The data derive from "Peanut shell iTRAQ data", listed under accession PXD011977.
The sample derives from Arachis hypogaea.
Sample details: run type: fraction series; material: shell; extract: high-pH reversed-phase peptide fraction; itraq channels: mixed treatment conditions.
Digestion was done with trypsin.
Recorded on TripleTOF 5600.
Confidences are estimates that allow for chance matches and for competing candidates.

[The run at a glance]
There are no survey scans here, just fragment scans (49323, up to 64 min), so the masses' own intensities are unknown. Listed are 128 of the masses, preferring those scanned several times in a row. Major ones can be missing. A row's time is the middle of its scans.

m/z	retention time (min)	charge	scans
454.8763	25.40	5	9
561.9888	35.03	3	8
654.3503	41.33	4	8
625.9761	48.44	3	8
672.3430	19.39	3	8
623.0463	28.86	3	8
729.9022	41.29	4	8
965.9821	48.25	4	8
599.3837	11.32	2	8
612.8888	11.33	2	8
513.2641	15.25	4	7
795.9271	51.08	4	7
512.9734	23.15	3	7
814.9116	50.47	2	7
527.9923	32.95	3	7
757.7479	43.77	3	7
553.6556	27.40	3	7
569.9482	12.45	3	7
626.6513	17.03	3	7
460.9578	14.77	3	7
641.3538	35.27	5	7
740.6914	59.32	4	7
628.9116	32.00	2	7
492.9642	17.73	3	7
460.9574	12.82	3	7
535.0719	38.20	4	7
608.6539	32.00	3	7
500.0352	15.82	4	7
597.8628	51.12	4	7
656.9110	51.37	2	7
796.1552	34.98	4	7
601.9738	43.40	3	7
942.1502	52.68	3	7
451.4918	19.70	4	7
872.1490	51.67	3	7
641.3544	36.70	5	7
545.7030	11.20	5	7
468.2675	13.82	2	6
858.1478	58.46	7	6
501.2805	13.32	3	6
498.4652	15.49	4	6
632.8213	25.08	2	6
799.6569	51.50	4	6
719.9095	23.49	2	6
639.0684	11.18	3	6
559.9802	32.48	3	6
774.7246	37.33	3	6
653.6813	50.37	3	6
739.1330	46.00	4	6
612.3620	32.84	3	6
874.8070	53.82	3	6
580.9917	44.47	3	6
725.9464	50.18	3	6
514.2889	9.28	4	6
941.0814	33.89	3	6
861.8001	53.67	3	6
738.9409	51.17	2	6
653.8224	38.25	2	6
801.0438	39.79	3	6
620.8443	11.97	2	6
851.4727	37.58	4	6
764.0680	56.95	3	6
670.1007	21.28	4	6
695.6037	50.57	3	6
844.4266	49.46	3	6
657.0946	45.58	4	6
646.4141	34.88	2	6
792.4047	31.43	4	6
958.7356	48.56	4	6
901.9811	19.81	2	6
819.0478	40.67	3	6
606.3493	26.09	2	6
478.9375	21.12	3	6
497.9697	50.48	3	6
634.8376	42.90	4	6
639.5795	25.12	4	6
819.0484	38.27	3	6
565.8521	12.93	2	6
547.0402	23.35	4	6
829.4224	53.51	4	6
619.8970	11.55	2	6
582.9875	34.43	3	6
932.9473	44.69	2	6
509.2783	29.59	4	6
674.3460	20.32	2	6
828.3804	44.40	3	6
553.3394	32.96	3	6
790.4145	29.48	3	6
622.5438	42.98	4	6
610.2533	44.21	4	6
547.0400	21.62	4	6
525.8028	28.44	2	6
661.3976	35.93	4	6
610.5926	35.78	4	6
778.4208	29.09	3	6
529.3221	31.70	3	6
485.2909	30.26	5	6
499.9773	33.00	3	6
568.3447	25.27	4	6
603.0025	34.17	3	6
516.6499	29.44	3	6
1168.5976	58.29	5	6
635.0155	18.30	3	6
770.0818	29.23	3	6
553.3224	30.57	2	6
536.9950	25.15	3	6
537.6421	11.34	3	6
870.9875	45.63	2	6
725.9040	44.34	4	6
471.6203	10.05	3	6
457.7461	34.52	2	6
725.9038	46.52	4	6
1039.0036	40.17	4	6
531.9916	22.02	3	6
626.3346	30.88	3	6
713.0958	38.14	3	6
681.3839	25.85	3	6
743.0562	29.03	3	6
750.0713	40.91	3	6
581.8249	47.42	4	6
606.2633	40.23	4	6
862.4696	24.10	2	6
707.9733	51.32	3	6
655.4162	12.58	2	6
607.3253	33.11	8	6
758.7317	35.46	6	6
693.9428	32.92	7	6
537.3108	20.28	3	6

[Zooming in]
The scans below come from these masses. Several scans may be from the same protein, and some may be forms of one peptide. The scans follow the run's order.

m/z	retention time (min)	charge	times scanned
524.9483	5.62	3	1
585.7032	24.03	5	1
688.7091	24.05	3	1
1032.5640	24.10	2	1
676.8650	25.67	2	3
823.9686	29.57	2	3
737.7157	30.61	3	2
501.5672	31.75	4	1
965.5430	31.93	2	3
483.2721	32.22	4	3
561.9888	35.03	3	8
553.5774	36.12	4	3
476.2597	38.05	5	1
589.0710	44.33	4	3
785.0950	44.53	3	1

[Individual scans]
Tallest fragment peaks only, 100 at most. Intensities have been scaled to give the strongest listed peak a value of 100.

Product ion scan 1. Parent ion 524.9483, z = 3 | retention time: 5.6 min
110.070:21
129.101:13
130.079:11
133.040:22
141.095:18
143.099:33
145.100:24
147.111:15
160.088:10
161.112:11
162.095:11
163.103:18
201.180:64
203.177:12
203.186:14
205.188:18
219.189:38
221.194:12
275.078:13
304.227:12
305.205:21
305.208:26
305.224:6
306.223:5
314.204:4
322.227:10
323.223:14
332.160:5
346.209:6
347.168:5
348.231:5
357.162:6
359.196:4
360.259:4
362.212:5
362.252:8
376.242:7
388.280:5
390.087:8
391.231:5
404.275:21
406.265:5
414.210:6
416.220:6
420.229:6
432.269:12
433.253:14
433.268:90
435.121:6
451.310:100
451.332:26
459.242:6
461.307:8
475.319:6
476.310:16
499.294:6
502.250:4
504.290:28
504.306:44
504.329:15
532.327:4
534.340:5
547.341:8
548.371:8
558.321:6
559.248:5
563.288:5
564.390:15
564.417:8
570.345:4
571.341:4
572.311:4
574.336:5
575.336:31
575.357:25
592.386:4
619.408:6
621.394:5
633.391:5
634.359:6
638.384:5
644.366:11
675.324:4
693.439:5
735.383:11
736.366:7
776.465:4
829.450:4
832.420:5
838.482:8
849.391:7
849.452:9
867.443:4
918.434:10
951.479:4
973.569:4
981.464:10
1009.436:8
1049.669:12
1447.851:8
Match: [+304.2054]-QAAC[+57.0215]NC[+57.0215]LK[+304.2054]
Confidence: 98%
Source protein: Non-specific lipid-transfer protein (Ahy_B02g061523, A0A445ALA5)
Matched peaks: [(305.208, "cleaved tag"), (433.268, "b(1)"), (451.310, "y(1)"), (476.310, "a(2)"), (504.306, "b(2)"), (547.341, "a(3)"), (558.321, "b(3)-17"), (564.390, "y(2)"), (575.336, "b(3)"), (735.383, "b(4)"), (838.482, "y(4)"), (981.464, "y(5)-17"), (1009.436, "b(6)")]

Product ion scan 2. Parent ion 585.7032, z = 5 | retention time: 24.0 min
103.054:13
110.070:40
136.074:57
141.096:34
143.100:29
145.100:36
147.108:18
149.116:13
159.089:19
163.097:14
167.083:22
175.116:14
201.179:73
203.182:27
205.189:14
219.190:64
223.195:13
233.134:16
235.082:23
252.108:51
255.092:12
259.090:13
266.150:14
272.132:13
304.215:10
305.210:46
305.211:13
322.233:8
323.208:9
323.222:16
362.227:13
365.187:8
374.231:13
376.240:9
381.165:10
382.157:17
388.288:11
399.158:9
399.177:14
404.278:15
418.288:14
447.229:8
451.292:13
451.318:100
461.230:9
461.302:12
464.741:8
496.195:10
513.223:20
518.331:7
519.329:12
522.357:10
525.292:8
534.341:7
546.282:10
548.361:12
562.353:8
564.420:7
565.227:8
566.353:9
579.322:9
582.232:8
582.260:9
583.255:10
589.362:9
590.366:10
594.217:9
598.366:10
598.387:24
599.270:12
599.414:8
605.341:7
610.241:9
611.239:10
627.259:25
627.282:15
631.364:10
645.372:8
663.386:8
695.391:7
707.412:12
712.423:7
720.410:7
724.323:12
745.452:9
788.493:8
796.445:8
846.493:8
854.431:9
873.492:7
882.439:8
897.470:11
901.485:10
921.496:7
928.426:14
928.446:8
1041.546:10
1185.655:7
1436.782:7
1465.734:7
Match: NHFNNPQTC[+57.0215]K[+304.2054]PSVYSTFFK[+304.2054]
Confidence: 99%
Source protein: Osmotin-like protein (Ahy_A03g016759, A0A445E480)
Matched peaks: [(110.070, "imm H"), (136.074, "imm Y"), (235.082, "b(2)-17"), (252.108, "b(2)"), (305.211, "cleaved tag"), (381.165, "b(3)-18"), (382.157, "b(3)-17"), (399.177, "b(3)"), (451.318, "y(1)"), (496.195, "b(4)-17"), (513.223, "b(4)"), (598.387, "y(2)"), (599.270, "a(5)"), (610.241, "b(5)-17"), (627.259, "b(5)"), (724.323, "b(6)"), (745.452, "y(3)"), (846.493, "y(4)")]

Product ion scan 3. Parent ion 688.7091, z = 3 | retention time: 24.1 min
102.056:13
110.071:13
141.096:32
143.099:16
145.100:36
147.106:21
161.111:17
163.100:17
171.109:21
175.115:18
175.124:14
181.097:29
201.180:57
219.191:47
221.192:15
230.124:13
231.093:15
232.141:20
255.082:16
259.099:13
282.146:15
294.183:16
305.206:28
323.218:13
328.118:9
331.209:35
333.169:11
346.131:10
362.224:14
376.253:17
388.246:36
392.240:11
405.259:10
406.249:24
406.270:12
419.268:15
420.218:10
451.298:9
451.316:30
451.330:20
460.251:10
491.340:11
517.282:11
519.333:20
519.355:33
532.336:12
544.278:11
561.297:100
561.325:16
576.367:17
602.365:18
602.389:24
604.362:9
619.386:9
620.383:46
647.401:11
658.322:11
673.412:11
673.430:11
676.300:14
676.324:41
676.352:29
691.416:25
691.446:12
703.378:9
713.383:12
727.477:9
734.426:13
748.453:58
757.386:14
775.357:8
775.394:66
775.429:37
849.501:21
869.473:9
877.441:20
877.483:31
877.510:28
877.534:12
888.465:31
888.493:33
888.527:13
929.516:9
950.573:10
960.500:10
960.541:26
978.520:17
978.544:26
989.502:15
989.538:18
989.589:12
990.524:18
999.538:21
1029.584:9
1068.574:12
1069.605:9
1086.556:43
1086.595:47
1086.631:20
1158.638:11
Match: [+304.2054]-TLTAGETPTIVDTEVGR
Confidence: 99%
Source protein: CN hydrolase domain-containing protein (Ahy_B10g105925, A0A444X977)
Matched peaks: [(102.056, "imm E"), (232.141, "y(2)"), (331.209, "y(3)"), (460.251, "y(4)"), (491.340, "a(2)"), (519.355, "b(2)"), (544.278, "y(5)-17"), (561.297, "y(5)"), (602.389, "b(3)-18"), (620.383, "b(3)"), (658.322, "y(6)-18"), (673.412, "b(4)-18"), (676.324, "y(6)"), (691.416, "b(4)"), (748.453, "b(5)"), (757.386, "y(7)-18"), (775.394, "y(7)"), (849.501, "a(6)"), (877.483, "b(6)"), (888.465, "y(8)"), (960.541, "b(7)-18"), (978.544, "b(7)"), (989.538, "y(9)"), (1068.574, "y(10)-18"), (1086.595, "y(10)"), (1158.638, "b(9)-18")]

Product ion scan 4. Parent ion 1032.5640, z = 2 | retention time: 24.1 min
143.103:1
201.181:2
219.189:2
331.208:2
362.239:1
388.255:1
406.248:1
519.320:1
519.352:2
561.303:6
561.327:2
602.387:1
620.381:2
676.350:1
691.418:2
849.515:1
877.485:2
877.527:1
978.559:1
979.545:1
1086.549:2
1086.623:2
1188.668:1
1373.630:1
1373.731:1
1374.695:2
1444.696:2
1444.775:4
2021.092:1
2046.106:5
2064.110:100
Same neutral mass as scan 3, at another charge and at about the same time. The peaks in common include that scan's b(2), b(3), b(4), b(6), b(7), y(3) and y(5).
Match: [+304.2054]-TLTAGETPTIVDTEVGR
Confidence: 90%
Source protein: CN hydrolase domain-containing protein (Ahy_B10g105925, A0A444X977)
Matched peaks: [(331.208, "y(3)"), (519.352, "b(2)"), (561.303, "y(5)"), (602.387, "b(3)-18"), (620.381, "b(3)"), (691.418, "b(4)"), (877.485, "b(6)"), (978.559, "b(7)"), (2064.110, "precursor")]

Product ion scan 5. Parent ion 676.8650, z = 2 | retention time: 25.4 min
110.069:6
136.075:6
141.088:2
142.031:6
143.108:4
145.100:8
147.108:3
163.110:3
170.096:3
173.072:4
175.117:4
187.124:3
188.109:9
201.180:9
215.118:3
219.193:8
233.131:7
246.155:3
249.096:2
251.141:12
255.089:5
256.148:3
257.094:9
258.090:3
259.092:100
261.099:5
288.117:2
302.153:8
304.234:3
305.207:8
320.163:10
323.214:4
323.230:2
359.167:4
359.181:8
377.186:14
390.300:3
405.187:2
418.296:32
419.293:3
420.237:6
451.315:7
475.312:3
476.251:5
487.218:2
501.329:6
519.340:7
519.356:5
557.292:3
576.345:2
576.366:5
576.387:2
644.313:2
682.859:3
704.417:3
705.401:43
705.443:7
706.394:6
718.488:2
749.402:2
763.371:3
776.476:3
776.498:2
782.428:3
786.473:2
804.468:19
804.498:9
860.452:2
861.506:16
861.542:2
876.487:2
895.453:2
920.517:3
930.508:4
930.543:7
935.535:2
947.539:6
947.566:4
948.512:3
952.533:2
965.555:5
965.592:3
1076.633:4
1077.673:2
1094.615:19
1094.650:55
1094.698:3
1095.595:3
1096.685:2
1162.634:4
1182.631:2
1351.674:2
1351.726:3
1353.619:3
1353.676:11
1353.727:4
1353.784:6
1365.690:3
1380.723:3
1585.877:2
Match: unassigned

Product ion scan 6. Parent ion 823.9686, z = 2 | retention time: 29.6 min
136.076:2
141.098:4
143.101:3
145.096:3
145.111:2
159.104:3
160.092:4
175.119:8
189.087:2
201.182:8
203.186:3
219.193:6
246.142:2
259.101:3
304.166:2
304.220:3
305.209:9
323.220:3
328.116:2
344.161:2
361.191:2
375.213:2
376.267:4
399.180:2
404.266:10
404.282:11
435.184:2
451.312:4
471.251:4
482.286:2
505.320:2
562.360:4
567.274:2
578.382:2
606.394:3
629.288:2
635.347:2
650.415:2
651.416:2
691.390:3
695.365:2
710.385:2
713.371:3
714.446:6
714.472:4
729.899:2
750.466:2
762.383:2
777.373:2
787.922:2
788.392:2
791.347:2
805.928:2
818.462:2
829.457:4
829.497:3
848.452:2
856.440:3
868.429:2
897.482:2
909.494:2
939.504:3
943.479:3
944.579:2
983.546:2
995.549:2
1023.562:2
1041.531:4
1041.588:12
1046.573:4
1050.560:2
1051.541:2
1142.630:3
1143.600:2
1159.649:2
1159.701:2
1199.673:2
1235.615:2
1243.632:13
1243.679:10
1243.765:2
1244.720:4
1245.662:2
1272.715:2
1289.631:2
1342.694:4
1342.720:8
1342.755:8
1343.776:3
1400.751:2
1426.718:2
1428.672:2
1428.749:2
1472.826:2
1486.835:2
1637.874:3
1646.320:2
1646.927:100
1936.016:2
Match: [+304.2054]-VTTPDDLILAER
Confidence: 99%
Source protein: 2-C-methyl-D-erythritol 4-phosphate cytidylyltransferase, chloroplastic (Ahy_B01g056256, A0A445AYE6)
Matched peaks: [(175.119, "y(1)"), (304.166, "y(2)"), (404.282, "b(1)"), (471.251, "y(4)-17"), (505.320, "b(2)"), (578.382, "a(3)"), (714.446, "y(6)"), (818.462, "b(5)"), (1023.562, "y(9)-18"), (1046.573, "b(7)"), (1159.649, "b(8)"), (1243.632, "y(11)"), (1272.715, "b(9)"), (1343.776, "b(10)"), (1472.826, "b(11)"), (1646.927, "precursor")]

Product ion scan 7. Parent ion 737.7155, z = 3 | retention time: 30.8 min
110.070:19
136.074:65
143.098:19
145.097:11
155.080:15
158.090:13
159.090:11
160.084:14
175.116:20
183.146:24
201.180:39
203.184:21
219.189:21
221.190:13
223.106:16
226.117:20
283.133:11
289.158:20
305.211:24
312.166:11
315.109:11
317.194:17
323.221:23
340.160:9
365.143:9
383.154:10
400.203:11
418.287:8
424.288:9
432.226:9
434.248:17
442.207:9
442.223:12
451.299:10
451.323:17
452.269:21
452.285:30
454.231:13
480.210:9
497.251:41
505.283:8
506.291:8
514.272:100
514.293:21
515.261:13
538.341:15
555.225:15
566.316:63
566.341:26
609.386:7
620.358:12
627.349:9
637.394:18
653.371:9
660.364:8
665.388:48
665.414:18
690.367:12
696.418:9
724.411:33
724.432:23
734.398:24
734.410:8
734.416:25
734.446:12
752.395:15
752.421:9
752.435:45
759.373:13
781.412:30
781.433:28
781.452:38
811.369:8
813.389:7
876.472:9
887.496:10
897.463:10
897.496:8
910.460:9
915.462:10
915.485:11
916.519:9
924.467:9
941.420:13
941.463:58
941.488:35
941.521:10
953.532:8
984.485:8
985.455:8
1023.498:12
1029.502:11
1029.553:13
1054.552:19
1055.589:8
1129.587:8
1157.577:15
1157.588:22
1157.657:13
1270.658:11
Match: [+304.2054]-FNVSYNQLC[+57.0215]GPIPQGGR
Confidence: 99%
Source protein: Leucine-rich repeat-containing N-terminal plant-type domain-containing protein (Ahy_A03g010486, A0A445DM99)
Matched peaks: [(136.074, "imm Y"), (158.090, "y(1)-17"), (175.116, "y(1)"), (289.158, "y(3)"), (305.211, "cleaved tag"), (315.109, "int. C[+57.0215]GP"), (340.160, "int. PQGG"), (365.143, "int. SYN"), (424.288, "a(1)"), (452.285, "b(1)"), (497.251, "y(5)-17"), (514.272, "y(5)"), (566.316, "b(2)"), (627.349, "y(6)"), (637.394, "a(3)"), (665.388, "b(3)"), (724.411, "y(7)"), (724.432, "a(4)"), (734.416, "b(4)-18"), (752.421, "b(4)"), (781.433, "y(8)"), (897.463, "b(5)-18"), (915.485, "b(5)"), (941.463, "y(9)"), (1054.552, "y(10)"), (1129.587, "a(7)"), (1157.588, "b(7)"), (1270.658, "b(8)")]
Likely co-fragmented peptide: [+304.2054]-SIDGGAAFGFPETPEDAAR (3+), giving y(3) 317.194, b(3) 620.358, b(5) 734.398, b(7) 876.472, y(9) 985.455

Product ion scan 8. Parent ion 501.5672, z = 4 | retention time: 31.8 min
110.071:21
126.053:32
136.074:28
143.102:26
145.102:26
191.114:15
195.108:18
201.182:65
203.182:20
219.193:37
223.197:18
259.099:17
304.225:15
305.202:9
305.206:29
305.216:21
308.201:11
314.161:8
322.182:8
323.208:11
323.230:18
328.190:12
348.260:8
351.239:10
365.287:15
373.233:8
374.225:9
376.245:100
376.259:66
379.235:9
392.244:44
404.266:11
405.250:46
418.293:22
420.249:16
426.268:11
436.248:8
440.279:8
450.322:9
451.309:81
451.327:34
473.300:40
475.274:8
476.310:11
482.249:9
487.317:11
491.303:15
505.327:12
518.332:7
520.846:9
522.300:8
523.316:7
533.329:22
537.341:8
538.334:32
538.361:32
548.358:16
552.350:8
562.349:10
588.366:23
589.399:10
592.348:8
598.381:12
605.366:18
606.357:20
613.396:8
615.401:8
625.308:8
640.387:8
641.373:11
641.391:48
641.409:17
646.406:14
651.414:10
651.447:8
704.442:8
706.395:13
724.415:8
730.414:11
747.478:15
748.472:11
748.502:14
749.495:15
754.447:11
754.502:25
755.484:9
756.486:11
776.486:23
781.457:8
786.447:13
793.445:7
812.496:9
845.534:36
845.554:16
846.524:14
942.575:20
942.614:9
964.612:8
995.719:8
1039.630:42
Match: [+304.2054]-APPAIPLPPPPLSK[+304.2054]
Confidence: 99%
Source protein: CN hydrolase domain-containing protein (Ahy_B10g105925, A0A444X977)
Matched peaks: [(348.260, "a(1)"), (376.245, "b(1)"), (451.309, "y(1)"), (473.300, "b(2)"), (552.350, "b(3)-18"), (613.396, "a(4)"), (641.391, "b(4)"), (651.447, "y(3)"), (748.502, "y(4)"), (845.534, "y(5)"), (942.575, "y(6)"), (964.612, "b(7)"), (1039.630, "y(7)")]

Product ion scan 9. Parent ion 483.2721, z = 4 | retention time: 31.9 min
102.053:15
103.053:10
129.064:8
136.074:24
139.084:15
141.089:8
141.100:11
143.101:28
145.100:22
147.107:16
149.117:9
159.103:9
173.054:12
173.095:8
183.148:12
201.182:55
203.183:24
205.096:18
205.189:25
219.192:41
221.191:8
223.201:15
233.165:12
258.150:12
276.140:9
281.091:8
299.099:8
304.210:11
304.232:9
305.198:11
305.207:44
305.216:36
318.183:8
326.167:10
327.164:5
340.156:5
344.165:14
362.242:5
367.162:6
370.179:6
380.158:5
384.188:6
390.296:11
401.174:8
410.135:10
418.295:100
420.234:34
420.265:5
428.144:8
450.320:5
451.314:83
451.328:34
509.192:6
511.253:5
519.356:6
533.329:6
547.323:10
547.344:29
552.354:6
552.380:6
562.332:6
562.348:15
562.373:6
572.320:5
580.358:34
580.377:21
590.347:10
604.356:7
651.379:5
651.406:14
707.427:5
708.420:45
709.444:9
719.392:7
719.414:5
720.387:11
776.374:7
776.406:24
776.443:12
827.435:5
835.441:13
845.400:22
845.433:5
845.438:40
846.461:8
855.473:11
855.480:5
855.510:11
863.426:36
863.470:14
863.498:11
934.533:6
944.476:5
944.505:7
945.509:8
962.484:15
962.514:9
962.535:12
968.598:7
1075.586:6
Match: [+304.2054]-LEGDGSVLFGAEK[+304.2054]
Confidence: 99%
Source protein: Leucine-rich repeat-containing N-terminal plant-type domain-containing protein (Ahy_A03g010486, A0A445DM99)
Matched peaks: [(102.053, "imm E"), (390.296, "a(1)"), (418.295, "b(1)"), (451.314, "y(1)"), (547.344, "b(2)"), (562.348, "y(2)-18"), (580.358, "y(2)"), (604.356, "b(3)"), (651.406, "y(3)"), (708.420, "y(4)"), (719.392, "b(4)"), (776.406, "b(5)"), (835.441, "a(6)"), (845.433, "b(6)-18"), (855.480, "y(5)"), (863.426, "b(6)"), (944.505, "b(7)-18"), (962.514, "b(7)"), (1075.586, "b(8)")]

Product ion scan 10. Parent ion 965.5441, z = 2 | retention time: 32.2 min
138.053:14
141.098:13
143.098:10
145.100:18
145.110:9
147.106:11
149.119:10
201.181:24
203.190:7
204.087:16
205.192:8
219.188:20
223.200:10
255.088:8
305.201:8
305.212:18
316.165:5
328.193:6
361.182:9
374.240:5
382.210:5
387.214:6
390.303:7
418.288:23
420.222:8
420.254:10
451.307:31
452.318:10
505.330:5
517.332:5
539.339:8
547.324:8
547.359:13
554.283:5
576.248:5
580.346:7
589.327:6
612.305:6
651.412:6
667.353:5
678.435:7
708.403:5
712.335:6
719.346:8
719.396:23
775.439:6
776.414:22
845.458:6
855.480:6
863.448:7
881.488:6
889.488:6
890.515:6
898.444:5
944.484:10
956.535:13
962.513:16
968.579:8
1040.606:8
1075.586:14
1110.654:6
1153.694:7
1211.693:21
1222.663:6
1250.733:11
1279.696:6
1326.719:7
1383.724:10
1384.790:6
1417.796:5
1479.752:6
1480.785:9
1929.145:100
The same neutral mass as scan 9, in a different charge state and at about the same time. The peaks in common include scan 9's b(4), b(5), b(7), b(8) and y(5).
Match: [+304.2054]-LEGDGSVLFGAEK[+304.2054]
Confidence: 99%
Source protein: Leucine-rich repeat-containing N-terminal plant-type domain-containing protein (Ahy_A03g010486, A0A445DM99)
Matched peaks: [(305.212, "cleaved tag"), (390.303, "a(1)"), (719.396, "b(4)"), (776.414, "b(5)"), (855.480, "y(5)"), (863.448, "b(6)"), (944.484, "b(7)-18"), (956.535, "precursor-18^2"), (962.513, "b(7)"), (968.579, "y(6)"), (1075.586, "b(8)"), (1211.693, "y(9)"), (1222.663, "b(9)"), (1279.696, "b(10)"), (1326.719, "y(10)"), (1383.724, "y(11)"), (1479.752, "b(12)")]

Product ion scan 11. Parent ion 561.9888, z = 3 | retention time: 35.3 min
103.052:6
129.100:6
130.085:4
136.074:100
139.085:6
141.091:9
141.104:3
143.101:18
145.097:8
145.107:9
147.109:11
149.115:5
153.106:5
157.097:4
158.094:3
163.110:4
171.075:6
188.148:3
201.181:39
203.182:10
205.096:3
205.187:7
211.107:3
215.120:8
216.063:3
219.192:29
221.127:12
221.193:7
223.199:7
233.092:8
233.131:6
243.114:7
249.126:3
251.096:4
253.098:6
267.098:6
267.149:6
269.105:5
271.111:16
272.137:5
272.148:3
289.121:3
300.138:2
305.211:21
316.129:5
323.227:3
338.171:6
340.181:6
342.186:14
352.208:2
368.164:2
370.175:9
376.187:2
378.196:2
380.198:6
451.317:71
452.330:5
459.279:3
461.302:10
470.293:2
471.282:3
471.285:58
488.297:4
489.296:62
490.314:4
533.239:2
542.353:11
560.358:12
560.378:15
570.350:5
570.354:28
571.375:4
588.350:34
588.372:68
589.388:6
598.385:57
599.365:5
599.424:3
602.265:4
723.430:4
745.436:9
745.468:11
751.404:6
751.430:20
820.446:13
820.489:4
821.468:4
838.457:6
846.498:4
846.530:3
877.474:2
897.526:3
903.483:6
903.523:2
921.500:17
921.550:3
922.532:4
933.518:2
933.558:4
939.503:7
Against scan 2, this peptide measures about 1240.54 Da lighter. Recurring here: that scan's y(1), y(2), y(3) and y(4).
Match: [+304.2054]-PSVYSTFFK[+304.2054]
Confidence: 99%
Source protein: Osmotin-like protein (Ahy_A03g016759, A0A445E480)
Matched peaks: [(136.074, "imm Y"), (305.211, "cleaved tag"), (451.317, "y(1)"), (461.302, "a(2)"), (471.285, "b(2)-18"), (489.296, "b(2)"), (560.378, "a(3)"), (570.354, "b(3)-18"), (588.372, "b(3)"), (598.385, "y(2)"), (723.430, "a(4)"), (745.468, "y(3)"), (751.430, "b(4)"), (820.446, "b(5)-18"), (838.457, "b(5)"), (846.498, "y(4)"), (921.500, "b(6)-18"), (933.518, "y(5)"), (939.503, "b(6)")]

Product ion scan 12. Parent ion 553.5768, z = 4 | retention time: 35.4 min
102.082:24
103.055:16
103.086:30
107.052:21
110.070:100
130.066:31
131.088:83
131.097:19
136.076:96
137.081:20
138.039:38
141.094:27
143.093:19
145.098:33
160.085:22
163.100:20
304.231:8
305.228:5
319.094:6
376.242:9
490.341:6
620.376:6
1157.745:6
Match: no confident match

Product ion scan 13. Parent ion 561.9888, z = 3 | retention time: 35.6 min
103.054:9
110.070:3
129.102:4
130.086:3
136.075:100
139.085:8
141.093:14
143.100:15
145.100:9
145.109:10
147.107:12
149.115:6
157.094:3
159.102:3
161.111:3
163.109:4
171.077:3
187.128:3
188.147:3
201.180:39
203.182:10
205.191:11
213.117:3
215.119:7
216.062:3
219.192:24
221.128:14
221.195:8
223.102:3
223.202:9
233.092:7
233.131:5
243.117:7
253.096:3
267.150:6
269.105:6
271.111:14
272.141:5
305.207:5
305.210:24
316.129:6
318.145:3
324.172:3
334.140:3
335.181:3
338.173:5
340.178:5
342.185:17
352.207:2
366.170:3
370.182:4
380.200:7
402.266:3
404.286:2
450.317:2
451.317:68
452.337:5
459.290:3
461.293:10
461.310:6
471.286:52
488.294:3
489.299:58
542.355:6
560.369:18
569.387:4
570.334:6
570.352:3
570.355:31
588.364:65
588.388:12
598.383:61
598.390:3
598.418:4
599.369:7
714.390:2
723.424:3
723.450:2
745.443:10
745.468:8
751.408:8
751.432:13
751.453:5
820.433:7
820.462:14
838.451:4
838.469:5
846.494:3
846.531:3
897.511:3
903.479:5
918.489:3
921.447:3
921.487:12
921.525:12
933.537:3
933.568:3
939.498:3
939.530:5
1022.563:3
Same precursor as scan 11 and at about the same time. Recurring here: scan 11's b(3), b(4), b(5), b(6), y(1), y(2), y(4) and y(5).
Match: [+304.2054]-PSVYSTFFK[+304.2054]
Confidence: 99%
Source protein: Osmotin-like protein (Ahy_A03g016759, A0A445E480)
Matched peaks: [(136.075, "imm Y"), (402.266, "b(1)"), (451.317, "y(1)"), (461.310, "a(2)"), (471.286, "b(2)-18"), (489.299, "b(2)"), (560.369, "a(3)"), (570.355, "b(3)-18"), (588.364, "b(3)"), (598.390, "y(2)"), (745.443, "y(3)"), (751.432, "b(4)"), (820.462, "b(5)-18"), (838.469, "b(5)"), (846.494, "y(4)"), (921.487, "b(6)-18"), (933.537, "y(5)"), (939.498, "b(6)")]

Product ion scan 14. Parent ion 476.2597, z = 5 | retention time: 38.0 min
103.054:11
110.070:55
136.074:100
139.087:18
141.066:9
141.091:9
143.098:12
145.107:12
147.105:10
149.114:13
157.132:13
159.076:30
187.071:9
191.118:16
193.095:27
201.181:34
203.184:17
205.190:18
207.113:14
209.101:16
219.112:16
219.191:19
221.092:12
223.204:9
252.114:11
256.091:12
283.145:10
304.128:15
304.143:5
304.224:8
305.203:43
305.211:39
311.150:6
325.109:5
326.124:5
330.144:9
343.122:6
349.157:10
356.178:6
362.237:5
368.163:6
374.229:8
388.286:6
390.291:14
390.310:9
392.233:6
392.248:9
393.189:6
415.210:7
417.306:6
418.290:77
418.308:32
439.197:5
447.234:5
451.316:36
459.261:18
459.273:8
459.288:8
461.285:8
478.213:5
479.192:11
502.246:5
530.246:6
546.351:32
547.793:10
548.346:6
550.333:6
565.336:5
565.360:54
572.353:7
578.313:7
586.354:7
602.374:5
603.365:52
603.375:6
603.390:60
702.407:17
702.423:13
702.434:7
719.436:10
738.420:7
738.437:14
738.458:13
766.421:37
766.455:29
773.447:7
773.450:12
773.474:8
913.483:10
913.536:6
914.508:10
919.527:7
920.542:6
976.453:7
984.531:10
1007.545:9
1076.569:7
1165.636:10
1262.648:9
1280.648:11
Match: [+304.2054]-LQGYFAIDASSFAHNK[+304.2054]
Confidence: 99%
Source protein: Leucine-rich repeat-containing N-terminal plant-type domain-containing protein (Ahy_A03g010486, A0A445DM99)
Matched peaks: [(110.070, "imm H"), (136.074, "imm Y"), (305.211, "cleaved tag"), (418.290, "b(1)"), (439.197, "int. GYFA"), (451.316, "y(1)"), (546.351, "b(2)"), (547.793, "y(7)^2"), (565.360, "y(2)"), (586.354, "b(3)-17"), (603.375, "b(3)"), (702.423, "y(3)"), (738.437, "a(4)"), (766.455, "b(4)"), (773.450, "y(4)"), (920.542, "y(5)"), (984.531, "b(6)"), (1007.545, "y(6)"), (1076.569, "y(7)-18"), (1165.636, "y(8)"), (1262.648, "y(9)-18"), (1280.648, "y(9)")]

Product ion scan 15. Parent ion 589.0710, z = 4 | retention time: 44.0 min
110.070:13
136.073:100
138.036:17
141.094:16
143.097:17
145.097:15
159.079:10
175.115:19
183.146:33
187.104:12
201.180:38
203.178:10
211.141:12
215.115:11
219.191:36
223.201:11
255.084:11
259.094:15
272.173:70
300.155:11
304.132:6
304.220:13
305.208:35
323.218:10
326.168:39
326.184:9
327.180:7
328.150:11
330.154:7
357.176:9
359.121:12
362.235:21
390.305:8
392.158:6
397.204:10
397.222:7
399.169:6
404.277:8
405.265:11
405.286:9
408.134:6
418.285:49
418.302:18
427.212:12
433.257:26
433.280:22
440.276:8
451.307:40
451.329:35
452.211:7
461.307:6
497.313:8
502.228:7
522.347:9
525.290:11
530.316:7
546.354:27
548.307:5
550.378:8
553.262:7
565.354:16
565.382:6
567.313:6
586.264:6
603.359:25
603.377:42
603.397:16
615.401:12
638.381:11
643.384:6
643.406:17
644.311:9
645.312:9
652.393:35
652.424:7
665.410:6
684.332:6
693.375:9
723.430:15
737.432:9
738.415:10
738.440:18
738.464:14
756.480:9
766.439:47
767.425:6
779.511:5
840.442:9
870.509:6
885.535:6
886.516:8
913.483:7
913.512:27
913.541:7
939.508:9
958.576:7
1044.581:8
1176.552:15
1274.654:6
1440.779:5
Match: [+304.2054]-LQGYFPIDASSFASNK[+304.2054]
Confidence: 99%
Source protein: a variant or close relative of Leucine-rich repeat-containing N-terminal plant-type domain-containing protein (Ahy_A03g010486, A0A445DM99)
Matched peaks: [(136.073, "imm Y"), (300.155, "int. IDA"), (390.305, "a(1)"), (418.302, "b(1)"), (546.354, "b(2)"), (565.354, "y(2)"), (603.377, "b(3)"), (652.393, "y(3)"), (723.430, "y(4)"), (766.439, "b(4)"), (870.509, "y(5)"), (913.512, "b(5)"), (939.508, "y(6)-18"), (1044.581, "y(7)"), (1440.779, "y(11)")]

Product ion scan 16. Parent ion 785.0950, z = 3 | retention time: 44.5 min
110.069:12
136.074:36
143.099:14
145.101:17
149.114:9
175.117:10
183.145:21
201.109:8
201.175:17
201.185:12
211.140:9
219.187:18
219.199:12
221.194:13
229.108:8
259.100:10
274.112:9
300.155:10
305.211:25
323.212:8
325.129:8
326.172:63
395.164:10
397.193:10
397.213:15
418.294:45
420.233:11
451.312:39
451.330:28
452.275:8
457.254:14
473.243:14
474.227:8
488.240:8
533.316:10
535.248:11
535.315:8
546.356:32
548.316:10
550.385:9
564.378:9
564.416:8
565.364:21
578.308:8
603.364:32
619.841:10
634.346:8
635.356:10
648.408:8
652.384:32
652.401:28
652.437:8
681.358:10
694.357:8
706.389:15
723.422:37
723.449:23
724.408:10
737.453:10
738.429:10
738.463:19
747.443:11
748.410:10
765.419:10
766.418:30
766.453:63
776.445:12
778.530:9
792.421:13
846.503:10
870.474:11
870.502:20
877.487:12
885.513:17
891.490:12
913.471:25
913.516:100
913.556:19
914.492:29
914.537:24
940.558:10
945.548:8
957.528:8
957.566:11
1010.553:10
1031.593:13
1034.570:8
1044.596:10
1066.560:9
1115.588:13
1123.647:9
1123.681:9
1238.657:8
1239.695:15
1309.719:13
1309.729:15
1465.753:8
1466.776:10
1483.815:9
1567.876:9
The same neutral mass as scan 15, at another charge. The peaks in common include scan 15's b(1), b(2), b(4), b(5), y(2), y(3), y(4) and y(5).
Match: [+304.2054]-LQGYFPIDASSFASNK[+304.2054]
Confidence: 99%
Source protein: a variant or close relative of Leucine-rich repeat-containing N-terminal plant-type domain-containing protein (Ahy_A03g010486, A0A445DM99)
Matched peaks: [(136.074, "imm Y"), (300.155, "int. IDA"), (305.211, "cleaved tag"), (326.172, "int. PID"), (418.294, "b(1)"), (451.312, "y(1)"), (473.243, "int. FPID"), (546.356, "b(2)"), (565.364, "y(2)"), (635.356, "y(3)-17"), (652.401, "y(3)"), (723.422, "y(4)"), (766.453, "b(4)"), (870.502, "y(5)"), (885.513, "a(5)"), (913.516, "b(5)"), (957.528, "y(6)"), (1010.553, "b(6)"), (1115.588, "y(8)"), (1123.647, "b(7)"), (1238.657, "b(8)"), (1309.719, "b(9)"), (1465.753, "b(11)-18"), (1466.776, "b(11)-17")]

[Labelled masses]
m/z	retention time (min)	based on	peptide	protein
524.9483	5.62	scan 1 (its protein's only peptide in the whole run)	[+304.2054]-QAAC[+57.0215]NC[+57.0215]LK[+304.2054]	Non-specific lipid-transfer protein (A0A445ALA5) (rests on one peptide)
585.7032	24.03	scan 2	NHFNNPQTC[+57.0215]K[+304.2054]PSVYSTFFK[+304.2054]	Osmotin-like protein (A0A445E480)
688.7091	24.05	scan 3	[+304.2054]-TLTAGETPTIVDTEVGR	CN hydrolase domain-containing protein (A0A444X977)
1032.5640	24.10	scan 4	[+304.2054]-TLTAGETPTIVDTEVGR	CN hydrolase domain-containing protein (A0A444X977)
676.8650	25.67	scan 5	unknown	-
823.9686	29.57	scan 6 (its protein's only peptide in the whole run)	[+304.2054]-VTTPDDLILAER	2-C-methyl-D-erythritol 4-phosphate cytidylyltransferase, chloroplastic (A0A445AYE6) (rests on one peptide)
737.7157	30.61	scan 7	[+304.2054]-FNVSYNQLC[+57.0215]GPIPQGGR	Leucine-rich repeat-containing N-terminal plant-type domain-containing protein (A0A445DM99)
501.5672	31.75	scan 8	[+304.2054]-APPAIPLPPPPLSK[+304.2054]	CN hydrolase domain-containing protein (A0A444X977)
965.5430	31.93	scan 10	[+304.2054]-LEGDGSVLFGAEK[+304.2054]	Leucine-rich repeat-containing N-terminal plant-type domain-containing protein (A0A445DM99)
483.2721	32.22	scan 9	[+304.2054]-LEGDGSVLFGAEK[+304.2054]	Leucine-rich repeat-containing N-terminal plant-type domain-containing protein (A0A445DM99)
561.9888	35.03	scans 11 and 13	[+304.2054]-PSVYSTFFK[+304.2054]	Osmotin-like protein (A0A445E480)
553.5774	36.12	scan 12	unknown	-
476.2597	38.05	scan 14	[+304.2054]-LQGYFAIDASSFAHNK[+304.2054]	Leucine-rich repeat-containing N-terminal plant-type domain-containing protein (A0A445DM99)
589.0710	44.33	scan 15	[+304.2054]-LQGYFPIDASSFASNK[+304.2054]	a variant or close relative of Leucine-rich repeat-containing N-terminal plant-type domain-containing protein (A0A445DM99)
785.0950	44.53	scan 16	[+304.2054]-LQGYFPIDASSFASNK[+304.2054]	a variant or close relative of Leucine-rich repeat-containing N-terminal plant-type domain-containing protein (A0A445DM99)

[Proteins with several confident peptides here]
- Scans 2, 11 and 13: 2 peptides of Osmotin-like protein (Ahy_A03g016759, A0A445E480). These scans cover residues 207-225 of its 257 residues.
- Scans 3, 4 and 8: 2 peptides of CN hydrolase domain-containing protein (Ahy_B10g105925, A0A444X977). These scans cover residues 64-77 and 235-251 of its 384 residues.
- Scans 7, 9, 10, 14, 15 and 16: 4 peptides of Leucine-rich repeat-containing N-terminal plant-type domain-containing protein (Ahy_A03g010486, A0A445DM99) or of its close relatives.